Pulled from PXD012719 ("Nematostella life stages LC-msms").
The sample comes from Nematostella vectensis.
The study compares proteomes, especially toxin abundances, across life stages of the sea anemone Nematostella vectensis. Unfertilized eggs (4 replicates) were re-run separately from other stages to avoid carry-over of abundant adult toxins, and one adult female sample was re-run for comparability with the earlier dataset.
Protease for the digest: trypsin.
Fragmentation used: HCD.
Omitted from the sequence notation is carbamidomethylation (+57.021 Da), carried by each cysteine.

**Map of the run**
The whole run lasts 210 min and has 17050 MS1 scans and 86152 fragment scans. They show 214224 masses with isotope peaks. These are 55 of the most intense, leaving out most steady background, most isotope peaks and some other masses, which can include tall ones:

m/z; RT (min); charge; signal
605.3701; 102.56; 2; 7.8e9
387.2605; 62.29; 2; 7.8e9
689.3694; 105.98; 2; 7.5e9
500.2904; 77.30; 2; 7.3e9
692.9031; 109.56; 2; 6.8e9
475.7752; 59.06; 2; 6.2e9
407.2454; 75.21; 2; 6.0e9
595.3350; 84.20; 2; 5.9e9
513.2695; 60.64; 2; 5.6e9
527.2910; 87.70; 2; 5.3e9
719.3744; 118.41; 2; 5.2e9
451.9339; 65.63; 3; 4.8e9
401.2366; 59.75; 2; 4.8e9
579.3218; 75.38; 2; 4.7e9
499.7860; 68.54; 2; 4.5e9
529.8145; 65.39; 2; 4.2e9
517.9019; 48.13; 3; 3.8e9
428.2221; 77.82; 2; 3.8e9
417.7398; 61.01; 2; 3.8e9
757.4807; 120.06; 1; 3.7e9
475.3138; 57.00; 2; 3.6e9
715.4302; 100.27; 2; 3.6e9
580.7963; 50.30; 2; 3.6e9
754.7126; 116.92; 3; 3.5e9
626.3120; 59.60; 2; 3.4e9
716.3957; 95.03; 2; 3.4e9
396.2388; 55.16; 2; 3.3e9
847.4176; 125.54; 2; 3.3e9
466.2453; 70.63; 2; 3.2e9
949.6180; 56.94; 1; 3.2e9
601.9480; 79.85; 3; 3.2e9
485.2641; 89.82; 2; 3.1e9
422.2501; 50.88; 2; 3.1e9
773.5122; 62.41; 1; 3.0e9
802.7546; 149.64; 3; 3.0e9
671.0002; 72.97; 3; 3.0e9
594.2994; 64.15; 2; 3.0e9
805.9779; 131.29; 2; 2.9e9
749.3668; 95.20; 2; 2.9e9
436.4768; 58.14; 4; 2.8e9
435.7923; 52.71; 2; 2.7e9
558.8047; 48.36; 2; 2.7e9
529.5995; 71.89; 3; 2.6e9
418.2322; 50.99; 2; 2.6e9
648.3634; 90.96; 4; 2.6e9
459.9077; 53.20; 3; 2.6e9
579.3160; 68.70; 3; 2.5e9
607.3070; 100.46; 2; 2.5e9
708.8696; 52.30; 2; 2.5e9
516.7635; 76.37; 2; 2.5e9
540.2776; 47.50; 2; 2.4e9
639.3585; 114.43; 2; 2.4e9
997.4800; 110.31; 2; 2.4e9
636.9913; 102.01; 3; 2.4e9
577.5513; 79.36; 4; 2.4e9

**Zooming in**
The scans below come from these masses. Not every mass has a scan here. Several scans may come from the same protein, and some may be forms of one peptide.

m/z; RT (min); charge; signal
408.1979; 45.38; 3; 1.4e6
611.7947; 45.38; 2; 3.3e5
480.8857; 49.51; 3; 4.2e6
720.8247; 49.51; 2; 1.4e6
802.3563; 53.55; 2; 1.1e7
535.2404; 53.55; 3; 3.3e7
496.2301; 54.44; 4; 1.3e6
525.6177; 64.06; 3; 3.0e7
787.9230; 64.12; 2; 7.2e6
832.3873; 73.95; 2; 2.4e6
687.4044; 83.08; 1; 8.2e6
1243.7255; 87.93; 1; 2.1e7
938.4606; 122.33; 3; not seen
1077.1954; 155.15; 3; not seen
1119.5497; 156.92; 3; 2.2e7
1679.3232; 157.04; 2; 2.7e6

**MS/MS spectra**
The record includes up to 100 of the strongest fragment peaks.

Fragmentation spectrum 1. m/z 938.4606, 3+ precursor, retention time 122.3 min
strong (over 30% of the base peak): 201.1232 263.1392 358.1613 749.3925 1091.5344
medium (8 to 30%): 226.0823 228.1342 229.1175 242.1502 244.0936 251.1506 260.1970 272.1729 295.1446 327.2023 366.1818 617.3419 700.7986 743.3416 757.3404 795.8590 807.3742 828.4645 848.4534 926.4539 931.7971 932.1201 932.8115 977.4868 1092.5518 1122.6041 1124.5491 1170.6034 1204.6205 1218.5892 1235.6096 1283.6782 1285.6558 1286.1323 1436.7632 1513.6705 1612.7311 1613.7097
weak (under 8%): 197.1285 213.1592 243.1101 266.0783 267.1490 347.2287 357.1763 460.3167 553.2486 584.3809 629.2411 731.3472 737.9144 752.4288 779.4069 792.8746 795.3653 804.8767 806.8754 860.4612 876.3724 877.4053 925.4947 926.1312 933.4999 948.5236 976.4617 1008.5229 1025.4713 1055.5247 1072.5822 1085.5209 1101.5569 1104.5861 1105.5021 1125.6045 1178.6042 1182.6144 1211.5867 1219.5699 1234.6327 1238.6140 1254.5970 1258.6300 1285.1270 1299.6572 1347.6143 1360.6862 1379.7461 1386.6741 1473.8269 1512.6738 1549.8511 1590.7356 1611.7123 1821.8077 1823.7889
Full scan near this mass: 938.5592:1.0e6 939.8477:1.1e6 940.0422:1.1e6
Interpretation: QNTETYRQTIENELNEVCETVLK as its M+2 isotope
Probability correct: 0.90
Protein: 14-3-3 domain-containing protein (NEMVEDRAFT_v1g184113, A7S0E0)
Peak assignments: 1091.53 is y9+ | 749.39 is y6+ | 795.86 is b13-NH3++ | 932.12 is precursor-NH3+++ | 848.45 is y7+ | 977.49 is y8+ | 260.20 is y2+ | 226.08 is b2-NH3+ | 1235.61 is b10+ | 1204.62 is y10+ | 1218.59 is b10-NH3+ | 931.80 is precursor-H2O+++ | 1285.13 is y21++ | 1105.50 is b9-NH3+ | 243.11 is b2+ | 357.18 is int. IEN | 1347.61 is b11-NH3+ | 460.32 is y4+ | 876.37 is b7-NH3+ | 795.37 is b13-H2O++ | 553.25 is b9-NH3++ | 731.35 is b12-NH3++

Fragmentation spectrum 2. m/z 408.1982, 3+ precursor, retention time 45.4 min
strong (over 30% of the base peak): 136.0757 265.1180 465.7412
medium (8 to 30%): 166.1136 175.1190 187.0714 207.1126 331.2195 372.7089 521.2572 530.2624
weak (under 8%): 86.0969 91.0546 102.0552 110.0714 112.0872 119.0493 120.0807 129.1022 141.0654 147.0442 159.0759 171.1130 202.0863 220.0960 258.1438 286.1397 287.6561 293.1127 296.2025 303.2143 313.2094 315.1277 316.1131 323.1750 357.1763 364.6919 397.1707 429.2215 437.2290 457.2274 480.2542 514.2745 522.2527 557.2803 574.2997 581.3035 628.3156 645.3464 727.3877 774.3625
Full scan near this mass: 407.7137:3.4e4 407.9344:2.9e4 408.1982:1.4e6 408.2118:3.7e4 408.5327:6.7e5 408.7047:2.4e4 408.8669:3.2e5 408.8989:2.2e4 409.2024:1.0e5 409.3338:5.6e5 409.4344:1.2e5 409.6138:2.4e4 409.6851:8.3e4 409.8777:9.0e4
Interpretation: YEGEVAGADRR
Probability correct: 0.99
Protein: 14-3-3 domain-containing protein (NEMVEDRAFT_v1g184113, A7S0E0)
Peak assignments: 136.08 is immonium Y | 465.74 is y9++ | 265.12 is a2+ | 530.26 is y10++ | 331.22 is y2+ | 372.71 is y7++ | 175.12 is y1+ | 521.26 is y10-H2O++ | 166.11 is y2++ | 187.07 is int. EG | 323.18 is y6++ | 293.11 is b2+ | 557.28 is y5-NH3+ | 628.32 is y6-NH3+ | 286.14 is int. GEV | 102.06 is immonium E | 112.09 is immonium R-NH3 | 287.66 is y5++ | 313.21 is y2-H2O+ | 159.08 is int. EG-CO | 437.23 is y8++ | 357.18 is int. GEVA | 574.30 is y5+ | 315.13 is int. AGAD | 645.35 is y6+ | 316.11 is int. EGE | 171.11 is int. VA | 429.22 is y3-NH3+ | 457.23 is y9-NH3++ | 727.39 is y7-NH3+

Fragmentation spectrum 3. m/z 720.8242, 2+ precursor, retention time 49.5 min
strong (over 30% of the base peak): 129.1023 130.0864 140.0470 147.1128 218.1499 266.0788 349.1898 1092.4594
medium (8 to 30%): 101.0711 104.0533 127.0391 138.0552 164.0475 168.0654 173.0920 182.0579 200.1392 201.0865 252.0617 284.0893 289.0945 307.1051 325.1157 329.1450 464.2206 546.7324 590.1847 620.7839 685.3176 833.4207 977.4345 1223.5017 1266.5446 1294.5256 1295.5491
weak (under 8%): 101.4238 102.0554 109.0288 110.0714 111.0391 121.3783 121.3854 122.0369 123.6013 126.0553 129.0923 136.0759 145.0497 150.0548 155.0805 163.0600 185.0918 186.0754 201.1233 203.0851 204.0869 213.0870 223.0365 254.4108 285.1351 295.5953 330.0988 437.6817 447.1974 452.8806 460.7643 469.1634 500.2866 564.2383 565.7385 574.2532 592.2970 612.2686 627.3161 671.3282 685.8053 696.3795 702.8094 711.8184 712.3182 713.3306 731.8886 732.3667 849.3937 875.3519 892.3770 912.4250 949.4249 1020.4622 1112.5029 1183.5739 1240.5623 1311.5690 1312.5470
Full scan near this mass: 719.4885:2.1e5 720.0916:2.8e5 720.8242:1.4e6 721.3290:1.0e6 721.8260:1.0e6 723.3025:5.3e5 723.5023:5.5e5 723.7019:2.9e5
Interpretation: AEQAERYEDMAK
Probability correct: 0.99
Protein: 14-3-3 domain-containing protein (NEMVEDRAFT_v1g184113, A7S0E0)
Peak assignments: 1092.46 is b9+ | 147.11 is y1+ | 129.10 is y1-H2O+ | 130.09 is y1-NH3+ | 349.19 is y3+ | 218.15 is y2+ | 1223.50 is b10+ | 1294.53 is b11+ | 173.09 is a2+ | 620.78 is y10++ | 201.09 is b2+ | 104.05 is immonium M | 101.07 is immonium Q | 1266.54 is a11+ | 464.22 is y4+ | 977.43 is b8+ | 200.14 is y2-H2O+ | 546.73 is b9++ | 329.15 is b3+ | 1112.50 is y9+ | 201.12 is y2-NH3+ | 712.32 is precursor-NH3++ | 912.43 is y7+ | 612.27 is y10-NH3++ | 1240.56 is y10+ | 711.82 is precursor-H2O++ | 136.08 is immonium Y | 102.06 is immonium E | 564.24 is int. RYED | 203.09 is int. MA

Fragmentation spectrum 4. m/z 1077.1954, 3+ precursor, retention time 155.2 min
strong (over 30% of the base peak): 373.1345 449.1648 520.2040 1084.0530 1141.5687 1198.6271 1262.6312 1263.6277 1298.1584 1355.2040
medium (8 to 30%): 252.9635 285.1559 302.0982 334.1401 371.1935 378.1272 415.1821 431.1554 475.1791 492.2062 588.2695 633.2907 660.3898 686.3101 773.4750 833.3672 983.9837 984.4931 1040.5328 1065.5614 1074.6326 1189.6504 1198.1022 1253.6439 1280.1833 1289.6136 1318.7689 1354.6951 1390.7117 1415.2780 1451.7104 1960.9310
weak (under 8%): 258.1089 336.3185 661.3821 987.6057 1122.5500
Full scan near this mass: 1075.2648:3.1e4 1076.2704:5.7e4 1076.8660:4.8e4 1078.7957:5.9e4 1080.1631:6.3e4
Interpretation: AFDDAIAELDSLNEDQYKDSTLIMQLLR as its M+2 isotope
Probability correct: 0.99
Protein: 14-3-3 domain-containing protein (NEMVEDRAFT_v1g184113, A7S0E0)
Peak assignments: 1298.16 is y22++ | 520.20 is b5+ | 1355.20 is y23++ 13C | 1084.05 is y18++ | 1262.63 is y21++ | 373.13 is int. EDQ | 449.16 is b4+ | 1141.57 is y19++ | 1074.63 is y9+ | 302.10 is int. DDA | 334.14 is b3+ | 492.21 is a5+ | 1198.10 is y20++ | 1189.65 is y10+ | 984.49 is y16++ 13C | 1354.70 is y23++ | 1040.53 is y17++ | 660.39 is y5+ | 633.29 is b6+ | 1253.64 is y21-H2O++ | 415.18 is int. DDAI | 378.13 is int. FDD | 983.98 is y16++ | 833.37 is b8+ | 1289.61 is y22-NH3++ | 431.16 is b4-H2O+ | 773.48 is y6+ | 686.31 is b7-H2O+ | 371.19 is int. DAIA | 987.61 is y8+

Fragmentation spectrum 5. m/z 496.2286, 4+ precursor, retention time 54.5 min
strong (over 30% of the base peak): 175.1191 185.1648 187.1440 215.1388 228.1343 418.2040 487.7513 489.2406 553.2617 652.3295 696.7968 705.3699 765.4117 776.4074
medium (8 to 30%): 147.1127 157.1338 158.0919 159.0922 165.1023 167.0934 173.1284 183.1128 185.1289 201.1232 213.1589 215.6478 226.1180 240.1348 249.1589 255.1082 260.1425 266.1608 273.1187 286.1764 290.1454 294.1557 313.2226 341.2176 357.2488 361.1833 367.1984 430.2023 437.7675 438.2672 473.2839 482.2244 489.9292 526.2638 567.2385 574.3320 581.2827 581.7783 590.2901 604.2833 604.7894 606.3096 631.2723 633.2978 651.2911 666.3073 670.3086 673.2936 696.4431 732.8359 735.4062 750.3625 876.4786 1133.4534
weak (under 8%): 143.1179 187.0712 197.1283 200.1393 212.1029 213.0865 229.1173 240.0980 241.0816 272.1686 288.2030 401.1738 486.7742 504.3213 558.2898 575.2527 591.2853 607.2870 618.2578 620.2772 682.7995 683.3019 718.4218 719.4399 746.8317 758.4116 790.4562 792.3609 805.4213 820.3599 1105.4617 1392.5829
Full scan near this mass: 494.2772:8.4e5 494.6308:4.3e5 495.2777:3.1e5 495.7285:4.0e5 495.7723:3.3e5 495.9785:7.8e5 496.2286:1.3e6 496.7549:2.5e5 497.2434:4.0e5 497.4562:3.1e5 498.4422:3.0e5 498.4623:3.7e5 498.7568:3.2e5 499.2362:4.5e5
Interpretation: MKGDYYRYEGEVAGADR as its M+2 isotope
Probability correct: 0.90
Protein: 14-3-3 domain-containing protein (NEMVEDRAFT_v1g184113, A7S0E0)
Peak assignments: 418.20 is y4+ | 175.12 is y1+ | 489.24 is y5+ | 696.80 is b11++ | 361.18 is y3+ | 158.09 is y1-NH3+ | 290.15 is y2+ | 273.12 is y2-NH3+ | 260.14 is b2+ | 1392.58 is b11+ | 401.17 is y4-NH3+

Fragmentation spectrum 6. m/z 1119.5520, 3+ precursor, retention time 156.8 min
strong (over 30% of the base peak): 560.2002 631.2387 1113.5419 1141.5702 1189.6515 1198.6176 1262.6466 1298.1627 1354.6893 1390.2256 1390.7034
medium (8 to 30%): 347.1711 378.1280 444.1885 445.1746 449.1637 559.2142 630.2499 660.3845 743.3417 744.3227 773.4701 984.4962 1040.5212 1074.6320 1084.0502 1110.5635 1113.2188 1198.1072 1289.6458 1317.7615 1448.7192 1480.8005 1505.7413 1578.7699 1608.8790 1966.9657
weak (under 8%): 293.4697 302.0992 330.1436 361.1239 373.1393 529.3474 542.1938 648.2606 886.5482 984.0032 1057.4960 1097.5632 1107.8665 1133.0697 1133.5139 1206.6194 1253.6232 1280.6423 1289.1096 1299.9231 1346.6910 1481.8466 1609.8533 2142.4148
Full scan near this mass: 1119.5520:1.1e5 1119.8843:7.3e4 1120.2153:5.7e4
Interpretation: KAFDDAIAELDSLNEDQYKDSTLIMQLLR as its M+1 isotope
Probability correct: 0.90
Protein: 14-3-3 domain-containing protein (NEMVEDRAFT_v1g184113, A7S0E0)
Peak assignments: 1298.16 is y22++ | 1113.54 is precursor-NH3+++ | 1198.62 is y20++ 13C | 1354.69 is y23++ | 1141.57 is y19++ | 1262.65 is y21++ | 1189.65 is y10+ | 1390.23 is y24++ | 660.38 is y5+ | 1578.77 is y27++ | 378.13 is int. FDD | 1084.05 is y18++ | 1198.11 is y20++ | 1074.63 is y9+ | 1113.22 is precursor-H2O+++ | 449.16 is int. AFDD | 984.50 is y16++ 13C | 1040.52 is y17++ | 1317.76 is y11+ | 773.47 is y6+ | 1289.65 is y22-NH3++ | 1966.97 is y16+ | 1480.80 is y12+ | 1608.88 is y13+ | 984.00 is y16++ | 1253.62 is y21-H2O++ | 886.55 is y7+ | 302.10 is int. DDA | 1133.07 is y19-NH3++ | 529.35 is y4+

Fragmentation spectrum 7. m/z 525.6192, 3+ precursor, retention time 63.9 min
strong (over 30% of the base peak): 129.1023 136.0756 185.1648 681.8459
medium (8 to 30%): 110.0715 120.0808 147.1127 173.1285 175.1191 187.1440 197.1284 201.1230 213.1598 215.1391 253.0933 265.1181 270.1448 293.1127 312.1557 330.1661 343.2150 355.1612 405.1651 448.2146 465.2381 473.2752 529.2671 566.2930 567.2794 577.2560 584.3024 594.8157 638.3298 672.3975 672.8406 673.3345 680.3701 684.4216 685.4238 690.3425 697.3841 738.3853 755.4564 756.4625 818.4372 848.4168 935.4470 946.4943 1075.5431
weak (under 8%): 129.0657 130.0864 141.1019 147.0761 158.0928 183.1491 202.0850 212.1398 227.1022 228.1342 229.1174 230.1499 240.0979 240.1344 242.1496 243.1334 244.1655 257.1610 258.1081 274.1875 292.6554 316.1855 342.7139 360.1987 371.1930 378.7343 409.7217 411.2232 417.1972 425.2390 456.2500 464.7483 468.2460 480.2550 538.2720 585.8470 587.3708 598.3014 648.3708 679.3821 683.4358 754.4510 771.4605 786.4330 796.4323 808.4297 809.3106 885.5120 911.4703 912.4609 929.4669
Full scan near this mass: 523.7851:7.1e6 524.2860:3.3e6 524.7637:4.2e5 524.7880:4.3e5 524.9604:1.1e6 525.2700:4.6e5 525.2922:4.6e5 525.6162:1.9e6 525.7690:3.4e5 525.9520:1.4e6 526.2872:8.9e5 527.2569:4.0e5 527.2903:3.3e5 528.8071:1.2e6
Interpretation: VISSIEQKLEGSER
Probability correct: 0.99
Protein: 14-3-3 domain-containing protein (NEMVEDRAFT_v1g184113, A7S0E0)
Peak assignments: 185.16 is a2+ | 681.85 is y12++ | 690.34 is y6+ | 213.16 is b2+ | 175.12 is y1+ | 577.26 is y5+ | 818.44 is y7+ | 448.21 is y4+ | 529.27 is y9-H2O++ | 946.49 is y8+ | 638.33 is y11++ | 330.17 is int. SIE | 673.33 is y12-NH3++ | 1075.54 is y9+ | 594.82 is y10++ | 672.84 is y12-H2O++ | 738.39 is y13++ | 312.16 is int. SIE-H2O | 465.24 is y8-NH3++ | 417.20 is int. SSIE | 538.27 is y9++ | 409.72 is y7++ | 885.51 is b8+ | 929.47 is y8-NH3+ | 371.19 is int. IEQ | 158.09 is y1-NH3+ | 464.75 is y8-H2O++

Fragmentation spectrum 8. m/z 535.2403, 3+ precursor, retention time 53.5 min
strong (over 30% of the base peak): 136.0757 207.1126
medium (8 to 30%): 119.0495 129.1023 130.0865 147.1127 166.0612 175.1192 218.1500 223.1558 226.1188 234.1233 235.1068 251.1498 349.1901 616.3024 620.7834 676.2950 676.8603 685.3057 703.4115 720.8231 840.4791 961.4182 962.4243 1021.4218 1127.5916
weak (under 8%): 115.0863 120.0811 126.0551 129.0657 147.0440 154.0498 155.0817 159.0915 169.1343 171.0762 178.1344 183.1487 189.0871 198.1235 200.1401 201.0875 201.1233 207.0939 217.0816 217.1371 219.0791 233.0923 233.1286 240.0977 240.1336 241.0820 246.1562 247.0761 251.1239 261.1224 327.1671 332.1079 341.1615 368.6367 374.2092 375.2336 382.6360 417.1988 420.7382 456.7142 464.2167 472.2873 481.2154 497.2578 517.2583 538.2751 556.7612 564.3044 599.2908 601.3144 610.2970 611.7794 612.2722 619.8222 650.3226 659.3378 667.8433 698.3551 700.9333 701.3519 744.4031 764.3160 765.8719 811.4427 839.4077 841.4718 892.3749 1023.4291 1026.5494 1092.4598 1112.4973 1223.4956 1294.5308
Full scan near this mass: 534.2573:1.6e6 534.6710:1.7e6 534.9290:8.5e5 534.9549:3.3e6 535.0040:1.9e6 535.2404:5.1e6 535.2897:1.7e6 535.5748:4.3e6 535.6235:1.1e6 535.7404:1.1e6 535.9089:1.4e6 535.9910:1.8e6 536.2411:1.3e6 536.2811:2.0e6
Relative to scan 3, this peptide measures about 163.07 Da heavier. Shared peaks include that scan's y1+, y2+, y3+, y4+, y9+ and y10++.
Interpretation: YAEQAERYEDMAK
Probability correct: 0.99
Protein: 14-3-3 domain-containing protein (NEMVEDRAFT_v1g184113, A7S0E0)
Peak assignments: 136.08 is immonium Y | 207.11 is a2+ | 720.82 is y12++ | 685.31 is y11++ | 129.10 is y1-H2O+ | 147.11 is y1+ | 349.19 is y3+ | 235.11 is b2+ | 130.09 is y1-NH3+ | 620.78 is y10++ | 218.15 is y2+ | 676.30 is y11-H2O++ | 612.27 is y10-NH3++ | 201.12 is y2-NH3+ | 464.22 is y4+ | 611.78 is y10-H2O++ | 200.14 is y2-H2O+ | 456.71 is y7++ | 1112.50 is y9+

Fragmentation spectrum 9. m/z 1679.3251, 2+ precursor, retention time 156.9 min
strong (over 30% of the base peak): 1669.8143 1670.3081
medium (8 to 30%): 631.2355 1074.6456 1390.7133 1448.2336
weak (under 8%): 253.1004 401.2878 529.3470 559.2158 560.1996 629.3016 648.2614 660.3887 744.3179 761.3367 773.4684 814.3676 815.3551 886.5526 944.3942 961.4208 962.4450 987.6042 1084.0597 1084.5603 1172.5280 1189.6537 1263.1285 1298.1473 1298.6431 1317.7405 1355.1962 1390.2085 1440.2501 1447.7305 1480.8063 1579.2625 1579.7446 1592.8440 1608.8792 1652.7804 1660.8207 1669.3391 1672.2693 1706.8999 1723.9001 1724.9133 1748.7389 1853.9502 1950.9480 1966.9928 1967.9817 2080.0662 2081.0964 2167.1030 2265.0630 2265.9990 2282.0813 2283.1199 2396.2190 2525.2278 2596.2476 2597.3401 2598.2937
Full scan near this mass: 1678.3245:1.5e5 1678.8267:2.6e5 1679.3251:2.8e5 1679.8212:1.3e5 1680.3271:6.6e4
Interpretation: KAFDDAIAELDSLN[Deamidated]EDQYKDSTLIMQLLR as its M+1 isotope
Probability correct: 0.85
Protein: 14-3-3 domain-containing protein (NEMVEDRAFT_v1g184113, A7S0E0)
Peak assignments: 1670.31 is precursor-NH3++ | 1669.81 is precursor-H2O++ | 1390.71 is y24++ | 1074.65 is y9+ | 1448.23 is y25++ | 660.39 is y5+ | 1608.88 is y13+ | 1967.98 is y16+ | 2283.12 is y19+ | 1084.56 is y18++ | 773.47 is y6+ | 1298.64 is y22++ | 2396.22 is y20+ | 1189.65 is y10+ | 1480.81 is y12+ | 1724.91 is y14+ 13C | 2596.25 is y22+ | 1723.90 is y14+ | 529.35 is y4+ | 1317.74 is y11+ | 1355.20 is y23++ | 2266.00 is b20-NH3+ | 2265.06 is b20-H2O+ | 1263.13 is y21++ | 2081.10 is y17+ | 1172.53 is b11-NH3+ | 886.55 is y7+ | 1950.95 is y16-NH3+ | 2525.23 is y21+ | 401.29 is y3+ | 1706.90 is y14-NH3+ | 987.60 is y8+ | 1579.26 is y27++

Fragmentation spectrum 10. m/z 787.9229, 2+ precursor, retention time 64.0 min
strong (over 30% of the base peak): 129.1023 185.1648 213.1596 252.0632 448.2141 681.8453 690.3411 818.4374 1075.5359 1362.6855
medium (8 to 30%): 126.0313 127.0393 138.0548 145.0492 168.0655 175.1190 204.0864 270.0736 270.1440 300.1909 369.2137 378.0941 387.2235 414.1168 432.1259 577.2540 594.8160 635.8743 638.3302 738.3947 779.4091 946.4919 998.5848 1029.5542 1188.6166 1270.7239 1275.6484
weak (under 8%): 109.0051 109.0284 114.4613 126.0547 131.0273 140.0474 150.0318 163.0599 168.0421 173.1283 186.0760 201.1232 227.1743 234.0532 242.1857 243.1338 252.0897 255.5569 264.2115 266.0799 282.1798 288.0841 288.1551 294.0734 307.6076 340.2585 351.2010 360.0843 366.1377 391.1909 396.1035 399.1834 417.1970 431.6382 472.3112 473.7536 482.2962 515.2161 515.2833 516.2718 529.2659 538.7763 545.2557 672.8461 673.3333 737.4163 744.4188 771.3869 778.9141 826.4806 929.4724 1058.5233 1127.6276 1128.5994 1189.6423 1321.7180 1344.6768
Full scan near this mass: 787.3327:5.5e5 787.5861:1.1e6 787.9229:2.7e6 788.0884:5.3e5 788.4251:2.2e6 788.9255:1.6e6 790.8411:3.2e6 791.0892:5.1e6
Same neutral mass as scan 7, in a different charge state and at about the same time. Shared peaks include that scan's y6+, y7+, y8+, y9+, y10++, y11++, y12++ and y13++.
Interpretation: VISSIEQKLEGSER
Probability correct: 0.99
Protein: 14-3-3 domain-containing protein (NEMVEDRAFT_v1g184113, A7S0E0)
Peak assignments: 681.85 is y12++ | 185.16 is a2+ | 1075.54 is y9+ | 1362.69 is y12+ | 690.34 is y6+ | 213.16 is b2+ | 818.44 is y7+ | 448.21 is y4+ | 946.49 is y8+ | 369.21 is b4-H2O+ | 175.12 is y1+ | 577.25 is y5+ | 738.39 is y13++ | 779.41 is precursor-NH3++ | 270.14 is int. ISS-H2O | 638.33 is y11++ | 387.22 is b4+ | 300.19 is b3+ | 1188.62 is y10+ | 594.82 is y10++ | 1275.65 is y11+ | 998.58 is b9+ | 778.91 is precursor-H2O++ | 482.30 is b5-H2O+ | 201.12 is int. IS | 673.33 is y12-NH3++ | 672.85 is y12-H2O++ | 288.16 is int. ISS | 529.27 is y9-H2O++ | 929.47 is y8-NH3+ | 173.13 is int. IS-CO | 282.18 is b3-H2O+ | 417.20 is int. SSIE | 1344.68 is y12-H2O+ | 243.13 is int. IE | 1127.63 is b10+ | 473.75 is y8++ | 391.19 is y3+ | 242.19 is int. KL

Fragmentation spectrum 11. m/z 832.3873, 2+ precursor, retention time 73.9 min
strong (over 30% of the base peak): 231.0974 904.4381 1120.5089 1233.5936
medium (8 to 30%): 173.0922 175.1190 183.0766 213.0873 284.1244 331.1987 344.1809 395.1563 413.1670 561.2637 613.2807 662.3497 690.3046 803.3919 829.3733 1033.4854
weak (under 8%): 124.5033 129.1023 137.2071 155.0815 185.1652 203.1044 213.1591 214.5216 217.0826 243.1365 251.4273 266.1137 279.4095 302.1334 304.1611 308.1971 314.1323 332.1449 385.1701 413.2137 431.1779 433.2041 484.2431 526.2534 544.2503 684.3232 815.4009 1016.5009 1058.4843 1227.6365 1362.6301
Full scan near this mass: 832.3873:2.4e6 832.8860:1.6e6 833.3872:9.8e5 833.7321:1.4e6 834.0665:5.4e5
Interpretation: EATEISETLEQEER
Probability correct: 0.99
Protein: 14-3-3 domain-containing protein (NEMVEDRAFT_v1g184113, A7S0E0)
Peak assignments: 1120.51 is y9+ | 1233.59 is y10+ | 904.44 is y7+ | 231.10 is int. TE | 413.17 is b4-H2O+ | 803.39 is y6+ | 690.30 is y5+ | 561.26 is y4+ | 1033.49 is y8+ | 284.12 is b3-H2O+ | 173.09 is a2+ | 344.18 is int. TEI | 613.28 is b6-H2O+ | 213.09 is int. TE-H2O | 175.12 is y1+ | 183.08 is b2-H2O+ | 431.18 is b4+ | 304.16 is y2+ | 1362.63 is y11+ | 203.10 is int. TE-CO | 526.25 is b5-H2O+ | 433.20 is y3+ | 302.13 is b3+ | 217.08 is int. SE

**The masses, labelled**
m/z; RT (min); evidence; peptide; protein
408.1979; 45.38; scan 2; YEGEVAGADRR; 14-3-3 domain-containing protein (A7S0E0)
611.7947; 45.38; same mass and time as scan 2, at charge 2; YEGEVAGADRR; 14-3-3 domain-containing protein (A7S0E0)
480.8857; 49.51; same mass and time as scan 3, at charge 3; AEQAERYEDMAK; 14-3-3 domain-containing protein (A7S0E0)
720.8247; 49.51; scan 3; AEQAERYEDMAK; 14-3-3 domain-containing protein (A7S0E0)
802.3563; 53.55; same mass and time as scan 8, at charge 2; YAEQAERYEDMAK; 14-3-3 domain-containing protein (A7S0E0)
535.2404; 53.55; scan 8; YAEQAERYEDMAK; 14-3-3 domain-containing protein (A7S0E0)
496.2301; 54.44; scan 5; MKGDYYRYEGEVAGADR as its M+2 isotope; 14-3-3 domain-containing protein (A7S0E0)
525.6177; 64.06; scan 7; VISSIEQKLEGSER; 14-3-3 domain-containing protein (A7S0E0)
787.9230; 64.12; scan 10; VISSIEQKLEGSER; 14-3-3 domain-containing protein (A7S0E0)
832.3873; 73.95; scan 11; EATEISETLEQEER; 14-3-3 domain-containing protein (A7S0E0)
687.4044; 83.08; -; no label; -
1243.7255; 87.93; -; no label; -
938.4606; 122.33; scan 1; QNTETYRQTIENELNEVCETVLK as its M+2 isotope; 14-3-3 domain-containing protein (A7S0E0)
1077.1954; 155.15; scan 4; AFDDAIAELDSLNEDQYKDSTLIMQLLR as its M+2 isotope; 14-3-3 domain-containing protein (A7S0E0)
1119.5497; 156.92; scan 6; KAFDDAIAELDSLNEDQYKDSTLIMQLLR as its M+1 isotope; 14-3-3 domain-containing protein (A7S0E0)
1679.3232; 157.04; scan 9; KAFDDAIAELDSLN[Deamidated]EDQYKDSTLIMQLLR as its M+1 isotope; 14-3-3 domain-containing protein (A7S0E0)

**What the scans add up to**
- Scans 1, 2, 3, 4, 5, 6, 7, 8, 9, 10 and 11: 9 peptides of 14-3-3 domain-containing protein (NEMVEDRAFT_v1g184113, A7S0E0). These scans cover residues 13-25, 29-42, 62-75, 78-100, 122-139 and 197-225 of its 242 residues.